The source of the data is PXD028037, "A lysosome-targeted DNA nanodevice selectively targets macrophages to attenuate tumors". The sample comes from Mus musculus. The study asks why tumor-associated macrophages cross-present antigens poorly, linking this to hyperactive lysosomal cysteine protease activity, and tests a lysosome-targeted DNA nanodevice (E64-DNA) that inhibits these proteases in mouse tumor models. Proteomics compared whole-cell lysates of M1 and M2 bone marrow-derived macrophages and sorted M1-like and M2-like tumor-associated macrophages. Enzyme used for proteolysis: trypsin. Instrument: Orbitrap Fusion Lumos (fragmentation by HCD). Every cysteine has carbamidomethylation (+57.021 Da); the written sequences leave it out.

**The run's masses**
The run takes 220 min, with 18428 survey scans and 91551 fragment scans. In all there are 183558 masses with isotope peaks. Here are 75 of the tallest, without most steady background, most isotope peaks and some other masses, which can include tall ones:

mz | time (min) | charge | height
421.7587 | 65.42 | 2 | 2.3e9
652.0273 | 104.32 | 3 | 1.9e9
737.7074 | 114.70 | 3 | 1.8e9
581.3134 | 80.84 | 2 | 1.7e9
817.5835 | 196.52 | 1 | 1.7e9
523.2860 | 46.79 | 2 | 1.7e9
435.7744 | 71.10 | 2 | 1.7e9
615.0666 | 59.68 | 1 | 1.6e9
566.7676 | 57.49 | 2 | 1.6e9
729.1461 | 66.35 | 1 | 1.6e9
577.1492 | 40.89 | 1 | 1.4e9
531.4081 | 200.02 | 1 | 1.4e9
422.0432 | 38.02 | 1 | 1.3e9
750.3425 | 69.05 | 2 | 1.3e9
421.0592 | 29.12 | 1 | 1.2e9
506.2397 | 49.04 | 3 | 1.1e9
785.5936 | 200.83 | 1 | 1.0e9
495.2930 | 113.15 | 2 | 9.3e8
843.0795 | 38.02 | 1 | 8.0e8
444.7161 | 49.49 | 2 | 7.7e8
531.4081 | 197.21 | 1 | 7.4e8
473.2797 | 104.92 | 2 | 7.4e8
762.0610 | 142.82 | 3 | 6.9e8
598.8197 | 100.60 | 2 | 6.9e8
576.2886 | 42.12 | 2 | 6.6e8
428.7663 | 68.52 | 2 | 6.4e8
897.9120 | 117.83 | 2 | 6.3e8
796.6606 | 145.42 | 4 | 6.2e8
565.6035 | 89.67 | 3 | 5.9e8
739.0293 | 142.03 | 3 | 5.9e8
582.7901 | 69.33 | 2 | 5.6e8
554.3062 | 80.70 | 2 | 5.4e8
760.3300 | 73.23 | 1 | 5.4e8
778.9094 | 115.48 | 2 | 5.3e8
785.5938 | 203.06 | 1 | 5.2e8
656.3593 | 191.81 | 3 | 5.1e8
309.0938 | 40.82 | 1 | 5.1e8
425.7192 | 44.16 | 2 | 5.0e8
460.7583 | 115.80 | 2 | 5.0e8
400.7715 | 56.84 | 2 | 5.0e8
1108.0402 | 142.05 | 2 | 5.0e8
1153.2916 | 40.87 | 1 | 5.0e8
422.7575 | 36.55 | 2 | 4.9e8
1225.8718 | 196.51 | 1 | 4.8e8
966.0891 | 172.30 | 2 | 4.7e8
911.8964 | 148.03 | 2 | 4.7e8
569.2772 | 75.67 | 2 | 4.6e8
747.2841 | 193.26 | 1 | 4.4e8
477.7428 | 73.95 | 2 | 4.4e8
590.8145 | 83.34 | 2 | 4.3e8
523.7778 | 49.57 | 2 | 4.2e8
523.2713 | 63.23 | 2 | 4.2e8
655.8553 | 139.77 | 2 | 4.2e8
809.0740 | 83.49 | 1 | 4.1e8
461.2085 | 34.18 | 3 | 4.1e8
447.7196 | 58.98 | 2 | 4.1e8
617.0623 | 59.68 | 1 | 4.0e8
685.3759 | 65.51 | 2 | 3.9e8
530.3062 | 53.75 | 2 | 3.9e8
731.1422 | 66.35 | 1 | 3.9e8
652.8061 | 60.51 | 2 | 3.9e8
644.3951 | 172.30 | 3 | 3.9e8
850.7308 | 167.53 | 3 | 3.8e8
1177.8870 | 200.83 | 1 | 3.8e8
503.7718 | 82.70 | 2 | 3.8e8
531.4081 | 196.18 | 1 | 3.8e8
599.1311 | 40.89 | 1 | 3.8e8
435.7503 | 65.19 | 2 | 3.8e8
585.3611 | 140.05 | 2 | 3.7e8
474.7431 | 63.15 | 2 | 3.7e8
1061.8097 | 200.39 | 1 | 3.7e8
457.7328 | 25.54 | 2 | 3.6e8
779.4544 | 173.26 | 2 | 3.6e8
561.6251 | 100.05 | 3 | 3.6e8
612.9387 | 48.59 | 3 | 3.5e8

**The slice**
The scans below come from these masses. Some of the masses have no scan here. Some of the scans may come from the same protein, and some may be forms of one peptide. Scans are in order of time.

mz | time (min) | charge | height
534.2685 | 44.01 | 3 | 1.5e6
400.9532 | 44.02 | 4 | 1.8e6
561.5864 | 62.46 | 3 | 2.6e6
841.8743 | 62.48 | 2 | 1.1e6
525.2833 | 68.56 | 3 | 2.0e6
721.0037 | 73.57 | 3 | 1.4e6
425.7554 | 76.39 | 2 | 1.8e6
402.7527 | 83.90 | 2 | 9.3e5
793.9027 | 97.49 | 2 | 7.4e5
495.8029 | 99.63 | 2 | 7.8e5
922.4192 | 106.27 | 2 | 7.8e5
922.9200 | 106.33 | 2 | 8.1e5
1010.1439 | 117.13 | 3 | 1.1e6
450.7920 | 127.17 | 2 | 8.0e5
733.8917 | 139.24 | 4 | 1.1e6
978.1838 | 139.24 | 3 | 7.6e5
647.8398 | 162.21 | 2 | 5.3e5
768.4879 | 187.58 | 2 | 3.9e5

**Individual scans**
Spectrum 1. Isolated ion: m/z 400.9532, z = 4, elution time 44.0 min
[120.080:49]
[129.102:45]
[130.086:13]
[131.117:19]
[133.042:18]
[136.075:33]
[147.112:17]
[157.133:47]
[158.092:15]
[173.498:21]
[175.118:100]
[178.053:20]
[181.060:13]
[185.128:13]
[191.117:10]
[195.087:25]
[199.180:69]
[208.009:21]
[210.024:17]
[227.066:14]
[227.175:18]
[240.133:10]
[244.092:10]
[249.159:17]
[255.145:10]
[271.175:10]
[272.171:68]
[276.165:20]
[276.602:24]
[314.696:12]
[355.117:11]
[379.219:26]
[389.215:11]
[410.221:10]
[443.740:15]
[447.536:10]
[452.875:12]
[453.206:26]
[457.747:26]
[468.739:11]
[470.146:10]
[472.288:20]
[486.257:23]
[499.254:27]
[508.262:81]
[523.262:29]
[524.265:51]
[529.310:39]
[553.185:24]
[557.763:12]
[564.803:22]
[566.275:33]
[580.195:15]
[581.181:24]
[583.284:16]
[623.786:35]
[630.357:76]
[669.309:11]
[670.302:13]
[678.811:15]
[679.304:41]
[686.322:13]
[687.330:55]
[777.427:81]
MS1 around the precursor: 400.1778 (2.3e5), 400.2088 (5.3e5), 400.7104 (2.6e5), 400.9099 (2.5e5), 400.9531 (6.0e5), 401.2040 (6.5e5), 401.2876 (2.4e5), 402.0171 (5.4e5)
Leading candidate: LLQDCGHFTEKPR
Probability correct: 99%
From: Proto-oncogene c-Rel (Rel, P15307)
Ions assigned: {"y1": 175.118, "y2": 272.171, "y4": 529.310, "y5": 630.357, "y6": 777.427, "y6(2+)": 389.215, "y7(2+)": 457.747, "y8(2+)": 486.257, "y9(2+)": 566.275, "y10(2+)": 623.786, "b2": 227.175, "y1-NH3": 158.092, "y2-NH3": 255.145, "y9-NH3(2+)": 557.763, "y11-H2O(2+)": 678.811, "y11-NH3(2+)": 679.304, "b6-H2O": 669.309, "a2": 199.180, "int. GH": 195.087, "int. QD": 244.092, "int. CGH": 355.117, "int. DCGH": 470.146, "Imm-F": 120.080, "Imm-C(cam)": 133.042}

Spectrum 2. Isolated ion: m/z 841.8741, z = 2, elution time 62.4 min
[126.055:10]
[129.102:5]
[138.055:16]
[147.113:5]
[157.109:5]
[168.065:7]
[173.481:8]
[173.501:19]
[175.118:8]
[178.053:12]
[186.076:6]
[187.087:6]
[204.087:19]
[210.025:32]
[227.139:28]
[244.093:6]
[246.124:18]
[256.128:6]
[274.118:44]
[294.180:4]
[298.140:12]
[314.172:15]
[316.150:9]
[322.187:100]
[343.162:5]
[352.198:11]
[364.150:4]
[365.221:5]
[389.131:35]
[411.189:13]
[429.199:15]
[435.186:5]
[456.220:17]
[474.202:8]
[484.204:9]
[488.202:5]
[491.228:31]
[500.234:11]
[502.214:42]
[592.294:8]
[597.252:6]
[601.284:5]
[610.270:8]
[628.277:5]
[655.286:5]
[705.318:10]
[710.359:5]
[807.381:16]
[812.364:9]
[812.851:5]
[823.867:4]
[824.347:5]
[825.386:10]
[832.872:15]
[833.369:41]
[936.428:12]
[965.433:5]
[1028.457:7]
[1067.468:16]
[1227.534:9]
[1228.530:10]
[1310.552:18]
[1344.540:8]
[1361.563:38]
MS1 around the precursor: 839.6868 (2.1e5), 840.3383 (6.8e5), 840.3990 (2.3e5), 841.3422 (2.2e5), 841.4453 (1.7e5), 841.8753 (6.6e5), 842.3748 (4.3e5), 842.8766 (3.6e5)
Leading candidate: RPSDQEVSESMDFR
Probability correct: 90%
From: Proto-oncogene c-Rel (Rel, P15307)
Ions assigned: {"y1": 175.118, "y2": 322.187, "y5": 655.286, "y10": 1227.534, "b4": 456.220, "b9": 1028.457, "b12": 1361.563, "y1-H2O": 157.109, "b11-H2O": 1228.530, "b12-NH3": 1344.540, "prec-H2O(2+)": 832.872, "prec-NH3(2+)": 833.369, "int. EVS-H2O": 298.140, "int. EVS": 316.150}

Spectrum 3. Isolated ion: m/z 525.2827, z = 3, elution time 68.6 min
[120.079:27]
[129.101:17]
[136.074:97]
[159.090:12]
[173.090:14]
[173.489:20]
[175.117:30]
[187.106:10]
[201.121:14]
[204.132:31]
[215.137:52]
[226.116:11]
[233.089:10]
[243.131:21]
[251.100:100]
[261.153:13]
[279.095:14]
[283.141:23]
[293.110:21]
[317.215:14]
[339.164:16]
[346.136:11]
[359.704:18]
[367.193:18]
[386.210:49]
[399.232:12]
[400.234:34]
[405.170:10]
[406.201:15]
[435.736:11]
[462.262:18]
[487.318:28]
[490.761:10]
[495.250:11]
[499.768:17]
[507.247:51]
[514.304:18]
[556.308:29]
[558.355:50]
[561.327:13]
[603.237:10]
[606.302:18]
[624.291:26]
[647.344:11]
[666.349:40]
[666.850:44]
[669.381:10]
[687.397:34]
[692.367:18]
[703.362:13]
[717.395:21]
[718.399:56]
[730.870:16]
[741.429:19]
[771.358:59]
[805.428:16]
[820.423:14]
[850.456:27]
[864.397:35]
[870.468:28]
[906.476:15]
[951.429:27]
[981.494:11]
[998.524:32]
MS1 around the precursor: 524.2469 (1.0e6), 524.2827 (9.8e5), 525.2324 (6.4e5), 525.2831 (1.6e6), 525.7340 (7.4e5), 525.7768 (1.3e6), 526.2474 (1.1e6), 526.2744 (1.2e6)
Leading candidate: LEGYIQENLKPNR
Probability correct: 99%
From: 2'-5'-oligoadenylate synthase 2 (Oas2, E9Q9A9)
Ions assigned: {"y1": 175.117, "y3": 386.210, "y4": 514.304, "y6": 741.429, "y7": 870.468, "y7(2+)": 435.736, "y8": 998.524, "y8(2+)": 499.768, "y9(2+)": 556.308, "y11(2+)": 666.349, "y12(2+)": 730.870, "b2": 243.131, "y8-NH3": 981.494, "y8-H2O(2+)": 490.761, "a2": 215.137, "Imm-Y": 136.074, "y11(2+)+i": 666.850}
Probably co-isolated: DYFEQYGK, charge 2, m/z 525.23; its peaks: y2 204.132, b2 279.095, y3 367.193, y4 495.250, y5 624.291, y6 771.358

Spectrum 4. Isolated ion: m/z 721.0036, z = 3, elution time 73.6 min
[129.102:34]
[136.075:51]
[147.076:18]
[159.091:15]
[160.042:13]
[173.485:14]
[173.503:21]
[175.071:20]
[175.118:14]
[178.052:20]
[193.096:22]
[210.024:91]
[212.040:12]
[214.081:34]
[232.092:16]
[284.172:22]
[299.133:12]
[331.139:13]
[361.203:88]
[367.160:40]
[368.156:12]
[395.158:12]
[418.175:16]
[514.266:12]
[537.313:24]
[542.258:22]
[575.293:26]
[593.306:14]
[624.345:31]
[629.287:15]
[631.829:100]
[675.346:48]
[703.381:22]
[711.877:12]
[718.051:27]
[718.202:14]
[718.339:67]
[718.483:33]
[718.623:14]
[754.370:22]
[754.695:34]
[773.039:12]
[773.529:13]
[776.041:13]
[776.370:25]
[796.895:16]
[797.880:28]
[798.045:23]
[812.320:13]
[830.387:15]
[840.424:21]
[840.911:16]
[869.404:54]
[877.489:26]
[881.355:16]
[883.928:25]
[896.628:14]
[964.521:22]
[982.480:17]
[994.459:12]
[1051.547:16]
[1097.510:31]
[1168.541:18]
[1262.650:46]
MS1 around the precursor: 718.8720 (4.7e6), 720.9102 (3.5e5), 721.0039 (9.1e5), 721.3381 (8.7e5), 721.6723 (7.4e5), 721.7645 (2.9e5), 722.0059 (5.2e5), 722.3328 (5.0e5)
Leading candidate: SSGYSSGWSPGGSSGVPSGPVHK
Probability correct: 99%
From: 2'-5'-oligoadenylate synthase 2 (Oas2, E9Q9A9)
Ions assigned: {"y2": 284.172, "y5": 537.313, "y6": 624.345, "y7(2+)": 361.203, "y9": 877.489, "y10": 964.521, "y11": 1051.547, "y14": 1262.650, "y14(2+)": 631.829, "y15(2+)": 675.346, "y17(2+)": 796.895, "y19(2+)": 883.928, "b2": 175.071, "b3": 232.092, "b4": 395.158, "b8": 812.320, "y1-H2O": 129.102, "y7-H2O": 703.381, "b3-H2O": 214.081, "a2": 147.076, "a4": 367.160, "int. SPGG": 299.133, "int. SGW": 331.139, "int. SSGW": 418.175, "int. PSGPVH": 575.293, "Imm-Y": 136.075, "Imm-W": 159.091}

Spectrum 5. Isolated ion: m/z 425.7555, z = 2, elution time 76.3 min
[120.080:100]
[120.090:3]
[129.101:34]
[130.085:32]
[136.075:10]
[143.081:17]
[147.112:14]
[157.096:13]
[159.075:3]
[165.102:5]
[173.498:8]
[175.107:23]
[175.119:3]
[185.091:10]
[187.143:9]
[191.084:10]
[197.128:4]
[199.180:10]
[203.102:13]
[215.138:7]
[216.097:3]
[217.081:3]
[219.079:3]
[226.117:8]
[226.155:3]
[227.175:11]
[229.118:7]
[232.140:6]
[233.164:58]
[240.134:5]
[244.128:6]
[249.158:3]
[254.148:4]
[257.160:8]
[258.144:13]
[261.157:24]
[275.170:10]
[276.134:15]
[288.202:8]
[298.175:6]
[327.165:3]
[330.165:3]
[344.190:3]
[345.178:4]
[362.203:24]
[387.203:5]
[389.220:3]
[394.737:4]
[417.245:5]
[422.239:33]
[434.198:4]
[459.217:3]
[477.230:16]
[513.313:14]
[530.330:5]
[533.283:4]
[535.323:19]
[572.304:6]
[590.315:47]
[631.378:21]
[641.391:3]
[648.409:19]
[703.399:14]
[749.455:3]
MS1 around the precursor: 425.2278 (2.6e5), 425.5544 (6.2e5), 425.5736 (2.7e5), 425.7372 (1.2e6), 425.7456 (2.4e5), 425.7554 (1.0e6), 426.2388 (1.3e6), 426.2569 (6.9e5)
Leading candidate: TTLIFQK
Probability correct: 99%
From: Proto-oncogene c-Rel (Rel, P15307)
Ions assigned: {"y1": 147.112, "y2": 275.170, "y3": 422.239, "y4": 535.323, "y5": 648.409, "y6": 749.455, "b2": 203.102, "y1-H2O": 129.101, "y1-NH3": 130.085, "y2-H2O": 257.160, "y2-NH3": 258.144, "y5-NH3": 631.378, "b2-H2O": 185.091, "b3-H2O": 298.175, "a2": 175.107, "prec-NH3(2+)": 417.245, "int. TL-CO": 187.143, "int. TL-H2O": 197.128, "int. LI-CO": 199.180, "int. TL": 215.138, "int. LI": 227.175, "int. FQ": 276.134, "int. IFQ": 389.220, "Imm-F": 120.080}
Probably co-isolated: FLLDTNK, charge 2, m/z 425.74; its peaks: b2 261.157, y3 362.203, y4 477.230, b5 590.315, y6 703.399

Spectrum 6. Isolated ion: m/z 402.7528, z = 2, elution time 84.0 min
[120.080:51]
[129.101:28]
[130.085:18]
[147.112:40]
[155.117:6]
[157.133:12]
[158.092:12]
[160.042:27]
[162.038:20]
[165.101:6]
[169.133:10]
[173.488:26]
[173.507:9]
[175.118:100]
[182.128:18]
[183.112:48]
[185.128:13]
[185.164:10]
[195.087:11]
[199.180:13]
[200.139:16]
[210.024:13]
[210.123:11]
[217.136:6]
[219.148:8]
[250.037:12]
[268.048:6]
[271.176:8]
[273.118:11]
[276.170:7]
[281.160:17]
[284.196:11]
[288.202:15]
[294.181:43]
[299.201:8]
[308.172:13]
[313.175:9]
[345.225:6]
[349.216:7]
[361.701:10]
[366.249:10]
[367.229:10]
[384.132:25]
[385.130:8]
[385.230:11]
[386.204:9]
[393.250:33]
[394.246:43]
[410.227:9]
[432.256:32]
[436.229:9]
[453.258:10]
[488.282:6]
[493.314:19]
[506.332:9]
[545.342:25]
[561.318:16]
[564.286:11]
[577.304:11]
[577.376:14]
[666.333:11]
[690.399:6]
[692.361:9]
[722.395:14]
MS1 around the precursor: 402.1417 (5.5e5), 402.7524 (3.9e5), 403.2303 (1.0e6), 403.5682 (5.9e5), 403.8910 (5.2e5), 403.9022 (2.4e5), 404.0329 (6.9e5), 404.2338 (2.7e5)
Leading candidate: QVAIVFK
Probability correct: 99%
From: Proto-oncogene c-Rel (Rel, P15307) (or a close relative)
Ions assigned: {"y1": 147.112, "y2": 294.181, "y3": 393.250, "y4": 506.332, "y5": 577.376, "y1-H2O": 129.101, "y1-NH3": 130.085, "y2-H2O": 276.170, "b2-H2O": 210.123, "b3-H2O": 281.160, "b5-H2O": 493.314, "a2": 200.139, "a3": 271.176, "int. VAI": 284.196, "Imm-F": 120.080}

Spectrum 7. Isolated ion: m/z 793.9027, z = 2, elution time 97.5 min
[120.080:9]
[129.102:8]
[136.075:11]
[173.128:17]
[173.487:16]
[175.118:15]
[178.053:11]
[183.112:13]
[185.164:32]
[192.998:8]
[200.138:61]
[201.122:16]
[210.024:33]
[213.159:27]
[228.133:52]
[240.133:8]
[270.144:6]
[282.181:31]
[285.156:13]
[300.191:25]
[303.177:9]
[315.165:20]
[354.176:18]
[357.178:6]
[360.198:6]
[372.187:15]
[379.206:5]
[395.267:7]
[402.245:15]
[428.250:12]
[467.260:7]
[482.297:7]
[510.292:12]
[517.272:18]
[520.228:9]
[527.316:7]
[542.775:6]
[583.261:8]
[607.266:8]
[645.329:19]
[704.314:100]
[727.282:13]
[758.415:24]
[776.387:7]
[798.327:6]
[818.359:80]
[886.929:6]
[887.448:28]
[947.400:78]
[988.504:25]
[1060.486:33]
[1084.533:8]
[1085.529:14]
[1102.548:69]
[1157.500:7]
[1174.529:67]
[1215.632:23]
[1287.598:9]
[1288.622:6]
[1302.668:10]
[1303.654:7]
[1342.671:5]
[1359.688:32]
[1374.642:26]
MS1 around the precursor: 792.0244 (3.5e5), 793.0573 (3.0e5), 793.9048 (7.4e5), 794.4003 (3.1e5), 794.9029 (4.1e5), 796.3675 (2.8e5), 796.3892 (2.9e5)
Leading candidate: LVSINLENPSCNAR
Probability correct: 99%
From: Proto-oncogene c-Rel (Rel, P15307)
Ions assigned: {"y1": 175.118, "y3": 360.198, "y4": 520.228, "y5": 607.266, "y6": 704.314, "y7": 818.359, "y8": 947.400, "y9": 1060.486, "y10": 1174.529, "y11": 1287.598, "y12": 1374.642, "b2": 213.159, "b3": 300.191, "b5": 527.316, "y10-NH3": 1157.500, "b3-H2O": 282.181, "b4-H2O": 395.267, "b5-NH3": 510.292, "a2": 185.164, "int. SI-CO": 173.128, "int. SI-H2O": 183.112, "int. SI": 201.122, "int. SIN": 315.165, "int. NLE": 357.178, "int. SINL": 428.250}
Probably co-isolated: NLGSINTELQDVQR, charge 2, m/z 793.91; its peaks: b2 228.133, b3 285.156, y2 303.177, b4 372.187, y3 402.245, y4 517.272, y5 645.329, y6 758.415, y8 988.504, y9 1102.548, y10 1215.632, y11 1302.668, y12 1359.688

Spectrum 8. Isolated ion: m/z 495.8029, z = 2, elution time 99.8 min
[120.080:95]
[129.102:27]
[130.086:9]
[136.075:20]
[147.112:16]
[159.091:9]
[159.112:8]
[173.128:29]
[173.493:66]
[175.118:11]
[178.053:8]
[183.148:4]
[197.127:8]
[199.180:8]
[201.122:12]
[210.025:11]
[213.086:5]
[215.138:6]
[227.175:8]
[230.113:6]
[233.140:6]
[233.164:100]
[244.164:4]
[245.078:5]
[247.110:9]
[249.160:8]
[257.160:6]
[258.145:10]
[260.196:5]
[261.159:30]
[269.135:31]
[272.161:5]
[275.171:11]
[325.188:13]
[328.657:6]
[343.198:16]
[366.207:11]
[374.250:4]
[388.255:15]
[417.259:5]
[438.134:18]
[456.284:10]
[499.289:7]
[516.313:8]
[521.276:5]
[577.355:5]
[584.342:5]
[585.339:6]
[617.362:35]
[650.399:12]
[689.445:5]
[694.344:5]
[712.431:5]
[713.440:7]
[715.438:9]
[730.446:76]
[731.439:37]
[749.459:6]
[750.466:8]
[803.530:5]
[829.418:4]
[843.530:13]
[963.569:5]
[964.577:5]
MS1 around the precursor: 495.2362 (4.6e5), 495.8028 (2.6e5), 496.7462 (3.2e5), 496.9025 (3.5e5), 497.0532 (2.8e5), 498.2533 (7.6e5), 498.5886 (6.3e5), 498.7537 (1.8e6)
Leading candidate: FLLTQIQK
Probability correct: 99%
From: 2'-5'-oligoadenylate synthase 2 (Oas2, E9Q9A9)
Ions assigned: {"y1": 147.112, "y2": 275.171, "y3": 388.255, "y4": 516.313, "y5": 617.362, "y6": 730.446, "y7": 843.530, "b2": 261.159, "y1-H2O": 129.102, "y1-NH3": 130.086, "y2-H2O": 257.160, "y2-NH3": 258.145, "y4-NH3": 499.289, "y6-H2O": 712.431, "b5-H2O": 585.339, "a2": 233.164, "int. LT-H2O": 197.127, "int. LL-CO": 199.180, "int. LT": 215.138, "int. LL": 227.175, "int. TQ": 230.113, "int. LTQ-H2O": 325.188, "int. LTQ": 343.198, "int. LLTQ": 456.284, "Imm-F": 120.080}

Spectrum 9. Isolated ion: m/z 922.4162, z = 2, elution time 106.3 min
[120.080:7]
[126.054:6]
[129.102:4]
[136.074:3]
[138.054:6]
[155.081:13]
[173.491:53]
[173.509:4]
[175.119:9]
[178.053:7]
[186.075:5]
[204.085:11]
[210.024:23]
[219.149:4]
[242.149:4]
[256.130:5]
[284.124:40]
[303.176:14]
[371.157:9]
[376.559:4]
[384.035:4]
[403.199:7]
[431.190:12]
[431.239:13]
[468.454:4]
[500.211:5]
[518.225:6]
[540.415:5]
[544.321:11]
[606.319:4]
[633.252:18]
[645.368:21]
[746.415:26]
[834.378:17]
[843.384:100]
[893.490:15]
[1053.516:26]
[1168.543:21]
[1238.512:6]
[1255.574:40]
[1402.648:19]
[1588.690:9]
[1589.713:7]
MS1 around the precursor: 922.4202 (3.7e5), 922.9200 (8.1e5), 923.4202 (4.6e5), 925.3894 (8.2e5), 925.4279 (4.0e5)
Leading candidate: ASPGEFSDCFTTLQQR
Probability correct: 99%
From: 2'-5'-oligoadenylate synthase 2 (Oas2, E9Q9A9)
Ions assigned: {"y1": 175.119, "y2": 303.176, "y3": 431.239, "y4": 544.321, "y5": 645.368, "y6": 746.415, "y7": 893.490, "y8": 1053.516, "y9": 1168.543, "y10": 1255.574, "y11": 1402.648, "y14(2+)": 843.384, "b3": 256.130, "y14-H2O(2+)": 834.378, "int. PG": 155.081, "int. LQ": 242.149, "int. PGE": 284.124, "int. SPGE": 371.157, "int. PGEF": 431.190, "int. PGEFS": 518.225, "int. PGEFSD": 633.252, "Imm-F": 120.080}

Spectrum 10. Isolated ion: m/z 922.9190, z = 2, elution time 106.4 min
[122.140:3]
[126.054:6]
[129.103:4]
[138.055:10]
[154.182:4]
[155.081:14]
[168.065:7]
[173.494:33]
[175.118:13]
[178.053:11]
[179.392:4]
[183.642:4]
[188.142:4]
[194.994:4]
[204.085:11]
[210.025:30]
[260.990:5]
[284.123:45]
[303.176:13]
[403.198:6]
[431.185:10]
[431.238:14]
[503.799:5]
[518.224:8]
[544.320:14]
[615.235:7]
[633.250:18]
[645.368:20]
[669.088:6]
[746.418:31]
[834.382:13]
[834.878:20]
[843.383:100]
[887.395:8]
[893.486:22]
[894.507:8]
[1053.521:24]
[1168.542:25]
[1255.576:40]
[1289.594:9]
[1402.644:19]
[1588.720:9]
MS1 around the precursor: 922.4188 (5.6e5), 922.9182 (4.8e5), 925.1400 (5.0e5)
Leading candidate: ASPGEFSDCFTTLQQR with an M+1 precursor
Probability correct: 99%
From: 2'-5'-oligoadenylate synthase 2 (Oas2, E9Q9A9)
Ions assigned: {"y1": 175.118, "y2": 303.176, "y3": 431.238, "y4": 544.320, "y5": 645.368, "y6": 746.418, "y7": 893.486, "y8": 1053.521, "y9": 1168.542, "y10": 1255.576, "y11": 1402.644, "y13": 1588.720, "y14(2+)": 843.383, "y14-H2O(2+)": 834.382, "y14-NH3(2+)": 834.878, "int. PG": 155.081, "int. PGE": 284.123, "int. PGEFS": 518.224, "int. PGEFSD": 633.250}

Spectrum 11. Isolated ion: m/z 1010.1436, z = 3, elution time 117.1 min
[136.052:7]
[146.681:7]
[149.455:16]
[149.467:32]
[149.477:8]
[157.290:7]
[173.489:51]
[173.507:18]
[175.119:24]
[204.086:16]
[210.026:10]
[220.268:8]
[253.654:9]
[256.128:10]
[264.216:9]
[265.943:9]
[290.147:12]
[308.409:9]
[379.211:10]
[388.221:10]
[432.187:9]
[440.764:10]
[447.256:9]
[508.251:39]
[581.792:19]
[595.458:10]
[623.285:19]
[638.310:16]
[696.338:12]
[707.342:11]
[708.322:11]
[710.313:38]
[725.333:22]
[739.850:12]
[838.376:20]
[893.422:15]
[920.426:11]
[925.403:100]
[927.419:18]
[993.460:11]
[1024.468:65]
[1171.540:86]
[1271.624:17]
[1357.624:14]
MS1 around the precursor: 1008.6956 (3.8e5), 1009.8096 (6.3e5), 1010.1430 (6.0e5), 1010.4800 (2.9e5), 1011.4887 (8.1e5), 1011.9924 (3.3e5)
Leading candidate: QLHQMSPASLSAGTSSSSVFVSQSDAFDR with an M+1 precursor
Probability correct: 99%
From: Proto-oncogene c-Rel (Rel, P15307)
Ions assigned: {"y1": 175.119, "y2": 290.147, "y4": 508.251, "y5": 623.285, "y6": 710.313, "y7": 838.376, "y8": 925.403, "y9": 1024.468, "y10": 1171.540, "y12": 1357.624, "b3": 379.211, "b5": 638.310, "b6": 725.333, "b8": 893.422, "b6-H2O": 707.342, "b6-NH3": 708.322, "b11-H2O(2+)": 581.792, "b14-H2O(2+)": 696.338, "b15-H2O(2+)": 739.850, "b19-NH3(2+)": 920.426, "b20-H2O(2+)": 993.460, "int. SPA": 256.128}

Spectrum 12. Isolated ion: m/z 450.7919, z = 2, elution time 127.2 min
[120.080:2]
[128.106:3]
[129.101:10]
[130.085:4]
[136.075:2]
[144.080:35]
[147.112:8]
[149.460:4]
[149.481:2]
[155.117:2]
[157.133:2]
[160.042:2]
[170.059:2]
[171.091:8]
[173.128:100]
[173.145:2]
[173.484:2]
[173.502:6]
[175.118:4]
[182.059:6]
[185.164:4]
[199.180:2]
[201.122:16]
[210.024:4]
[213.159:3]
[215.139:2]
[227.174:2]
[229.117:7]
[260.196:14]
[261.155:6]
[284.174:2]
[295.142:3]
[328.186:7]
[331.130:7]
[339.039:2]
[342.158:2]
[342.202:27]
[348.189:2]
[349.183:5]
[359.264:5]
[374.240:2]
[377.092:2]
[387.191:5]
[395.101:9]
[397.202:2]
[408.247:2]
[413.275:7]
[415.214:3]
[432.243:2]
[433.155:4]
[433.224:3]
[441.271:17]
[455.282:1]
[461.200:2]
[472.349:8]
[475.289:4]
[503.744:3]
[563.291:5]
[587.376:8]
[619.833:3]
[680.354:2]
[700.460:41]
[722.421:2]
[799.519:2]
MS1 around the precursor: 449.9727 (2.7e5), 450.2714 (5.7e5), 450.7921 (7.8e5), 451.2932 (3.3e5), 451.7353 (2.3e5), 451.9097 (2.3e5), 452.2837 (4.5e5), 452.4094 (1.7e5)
Leading candidate: TVLDLVIK
Probability correct: 99%
From: 2'-5'-oligoadenylate synthase 2 (Oas2, E9Q9A9)
Ions assigned: {"y1": 147.112, "y2": 260.196, "y3": 359.264, "y4": 472.349, "y5": 587.376, "y6": 700.460, "y7": 799.519, "b2": 201.122, "y1-H2O": 129.101, "y1-NH3": 130.085, "a2": 173.128, "int. VL-CO": 185.164, "int. VL": 213.159, "int. LD": 229.117, "int. VLD": 328.186, "int. LDL": 342.202, "int. VLDL": 441.271}

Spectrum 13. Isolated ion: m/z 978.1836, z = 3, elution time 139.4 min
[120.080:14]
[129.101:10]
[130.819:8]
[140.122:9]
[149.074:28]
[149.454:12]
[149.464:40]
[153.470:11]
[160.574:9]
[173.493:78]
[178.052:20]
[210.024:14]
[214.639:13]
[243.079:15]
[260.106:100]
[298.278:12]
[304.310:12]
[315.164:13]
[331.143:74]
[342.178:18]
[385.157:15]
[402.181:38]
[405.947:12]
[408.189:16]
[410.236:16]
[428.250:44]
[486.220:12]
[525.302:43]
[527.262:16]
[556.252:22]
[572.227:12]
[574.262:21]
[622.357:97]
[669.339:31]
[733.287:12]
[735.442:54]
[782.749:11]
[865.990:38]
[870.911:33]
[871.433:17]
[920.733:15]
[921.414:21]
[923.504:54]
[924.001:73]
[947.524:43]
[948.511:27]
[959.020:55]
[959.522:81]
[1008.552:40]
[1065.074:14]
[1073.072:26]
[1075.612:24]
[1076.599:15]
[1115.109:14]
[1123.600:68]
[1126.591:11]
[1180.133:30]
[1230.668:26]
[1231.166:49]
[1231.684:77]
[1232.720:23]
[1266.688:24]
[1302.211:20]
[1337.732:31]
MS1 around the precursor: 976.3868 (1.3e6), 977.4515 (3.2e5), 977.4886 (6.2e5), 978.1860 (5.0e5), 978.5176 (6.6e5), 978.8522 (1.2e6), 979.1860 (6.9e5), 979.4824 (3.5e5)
Leading candidate: MQAAATLTEVAN[Deamidated]GIESLGVKPDLPPPPSK
Probability correct: 98%
From: Host cell factor 1 (Hcfc1, Q61191)
Ions assigned: {"y4": 428.250, "y5": 525.302, "y6": 622.357, "y7": 735.442, "y9": 947.524, "y10": 1075.612, "y12": 1231.684, "y17(2+)": 865.990, "y18(2+)": 923.504, "y19(2+)": 959.020, "y20(2+)": 1008.552, "y21(2+)": 1073.072, "y22(2+)": 1123.600, "y23(2+)": 1180.133, "y24(2+)": 1230.668, "b2": 260.106, "b3": 331.143, "b4": 402.181, "b6": 574.262, "y1-H2O": 129.101, "y4-H2O": 410.236, "b2-NH3": 243.079, "b4-NH3": 385.157, "b6-H2O": 556.252, "b7-H2O": 669.339, "int. AAAT": 315.164, "int. QAAA": 342.178, "y18(2+)+i": 924.001, "y19(2+)+i": 959.522, "y24(2+)+i": 1231.166}

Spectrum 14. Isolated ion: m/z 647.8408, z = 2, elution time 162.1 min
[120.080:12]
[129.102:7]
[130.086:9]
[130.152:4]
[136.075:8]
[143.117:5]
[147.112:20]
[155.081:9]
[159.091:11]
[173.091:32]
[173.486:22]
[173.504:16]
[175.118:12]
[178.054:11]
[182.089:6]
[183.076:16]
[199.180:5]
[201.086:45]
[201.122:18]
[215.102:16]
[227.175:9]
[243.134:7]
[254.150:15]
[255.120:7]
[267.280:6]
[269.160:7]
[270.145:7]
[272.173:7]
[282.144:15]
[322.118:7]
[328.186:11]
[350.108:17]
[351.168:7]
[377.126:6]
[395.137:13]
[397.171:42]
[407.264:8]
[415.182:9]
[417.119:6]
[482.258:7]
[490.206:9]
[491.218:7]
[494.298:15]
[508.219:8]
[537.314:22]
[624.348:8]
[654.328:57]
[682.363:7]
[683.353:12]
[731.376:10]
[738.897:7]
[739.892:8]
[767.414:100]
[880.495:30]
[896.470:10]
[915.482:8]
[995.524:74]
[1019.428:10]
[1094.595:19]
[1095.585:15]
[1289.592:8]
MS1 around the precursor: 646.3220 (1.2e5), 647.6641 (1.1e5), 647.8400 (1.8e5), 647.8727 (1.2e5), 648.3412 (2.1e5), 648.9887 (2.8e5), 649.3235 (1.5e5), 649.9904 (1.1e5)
Leading candidate: EAVDIICSFLK
Probability correct: 99%
From: 2'-5'-oligoadenylate synthase 2 (Oas2, E9Q9A9)
Ions assigned: {"y1": 147.112, "y3": 407.264, "y4": 494.298, "y5": 654.328, "y6": 767.414, "y7": 880.495, "y8": 995.524, "y9": 1094.595, "b2": 201.086, "b4": 415.182, "y1-H2O": 129.102, "y1-NH3": 130.086, "b2-H2O": 183.076, "b3-H2O": 282.144, "b4-H2O": 397.171, "a2": 173.091, "int. II-CO": 199.180, "int. VD": 215.102, "int. II": 227.175, "int. VDI": 328.186, "int. CSF-H2O": 377.126, "int. CSF": 395.137, "int. ICSF": 508.219, "Imm-F": 120.080}

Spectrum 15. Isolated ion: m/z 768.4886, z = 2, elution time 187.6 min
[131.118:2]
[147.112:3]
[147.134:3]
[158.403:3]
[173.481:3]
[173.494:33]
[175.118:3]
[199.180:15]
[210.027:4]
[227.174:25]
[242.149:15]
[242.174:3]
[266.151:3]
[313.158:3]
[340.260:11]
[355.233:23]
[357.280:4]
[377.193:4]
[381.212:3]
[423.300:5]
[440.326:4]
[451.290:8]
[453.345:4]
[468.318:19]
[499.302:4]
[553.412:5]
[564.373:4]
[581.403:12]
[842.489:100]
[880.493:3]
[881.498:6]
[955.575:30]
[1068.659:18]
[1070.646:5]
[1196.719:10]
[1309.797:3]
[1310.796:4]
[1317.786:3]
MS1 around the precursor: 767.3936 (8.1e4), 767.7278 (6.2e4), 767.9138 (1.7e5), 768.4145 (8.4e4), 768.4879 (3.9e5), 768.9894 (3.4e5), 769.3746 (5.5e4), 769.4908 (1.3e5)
Leading candidate: ILLQLLPVFNPLR
Probability correct: 99%
From: 2'-5'-oligoadenylate synthase 2 (Oas2, E9Q9A9)
Ions assigned: {"y1": 175.118, "y4": 499.302, "y7": 842.489, "y8": 955.575, "y9": 1068.659, "y10": 1196.719, "y11": 1309.797, "b2": 227.174, "b3": 340.260, "b4": 468.318, "b5": 581.403, "b4-NH3": 451.290, "b5-NH3": 564.373, "a2": 199.180, "a4": 440.326, "a5": 553.412, "int. LQ": 242.149, "int. LLQ": 355.233, "int. LLPV": 423.300, "y11+i": 1310.796}

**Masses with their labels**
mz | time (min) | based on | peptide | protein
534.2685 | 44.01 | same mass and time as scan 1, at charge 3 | LLQDCGHFTEKPR | Rel
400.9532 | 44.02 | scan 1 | LLQDCGHFTEKPR | Rel
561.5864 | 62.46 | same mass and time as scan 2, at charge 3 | RPSDQEVSESMDFR | Rel
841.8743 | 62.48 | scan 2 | RPSDQEVSESMDFR | Rel
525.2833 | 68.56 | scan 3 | LEGYIQENLKPNR | Oas2
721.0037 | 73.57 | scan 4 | SSGYSSGWSPGGSSGVPSGPVHK | Oas2
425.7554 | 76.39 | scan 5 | TTLIFQK | Rel
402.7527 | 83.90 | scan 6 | QVAIVFK | Rel (or a close relative)
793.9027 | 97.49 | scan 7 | LVSINLENPSCNAR | Rel
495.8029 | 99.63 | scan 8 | FLLTQIQK | Oas2
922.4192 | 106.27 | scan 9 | ASPGEFSDCFTTLQQR | Oas2
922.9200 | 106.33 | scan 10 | ASPGEFSDCFTTLQQR with an M+1 precursor | Oas2
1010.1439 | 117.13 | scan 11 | QLHQMSPASLSAGTSSSSVFVSQSDAFDR with an M+1 precursor | Rel
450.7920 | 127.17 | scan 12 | TVLDLVIK | Oas2
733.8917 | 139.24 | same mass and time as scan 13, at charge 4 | MQAAATLTEVAN[Deamidated]GIESLGVKPDLPPPPSK | Hcfc1
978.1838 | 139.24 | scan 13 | MQAAATLTEVAN[Deamidated]GIESLGVKPDLPPPPSK | Hcfc1
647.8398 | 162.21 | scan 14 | EAVDIICSFLK | Oas2
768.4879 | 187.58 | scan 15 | ILLQLLPVFNPLR | Oas2

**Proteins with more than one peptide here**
- Scans 1, 2, 5, 6, 7 and 11: 6 peptides of Proto-oncogene c-Rel (Rel, P15307). These scans cover residues 239-245, 265-278, 296-315, 486-499 and 507-535 of its 587 residues. 1 of the peptides could also come from a close relative.
- Scans 3, 4, 8, 9, 10, 12, 14 and 15: 7 peptides of 2'-5'-oligoadenylate synthase 2 (Oas2, E9Q9A9). These scans cover residues 14-36, 65-77, 176-188, 210-225, 407-417, 632-639 and 661-668 of its 742 residues.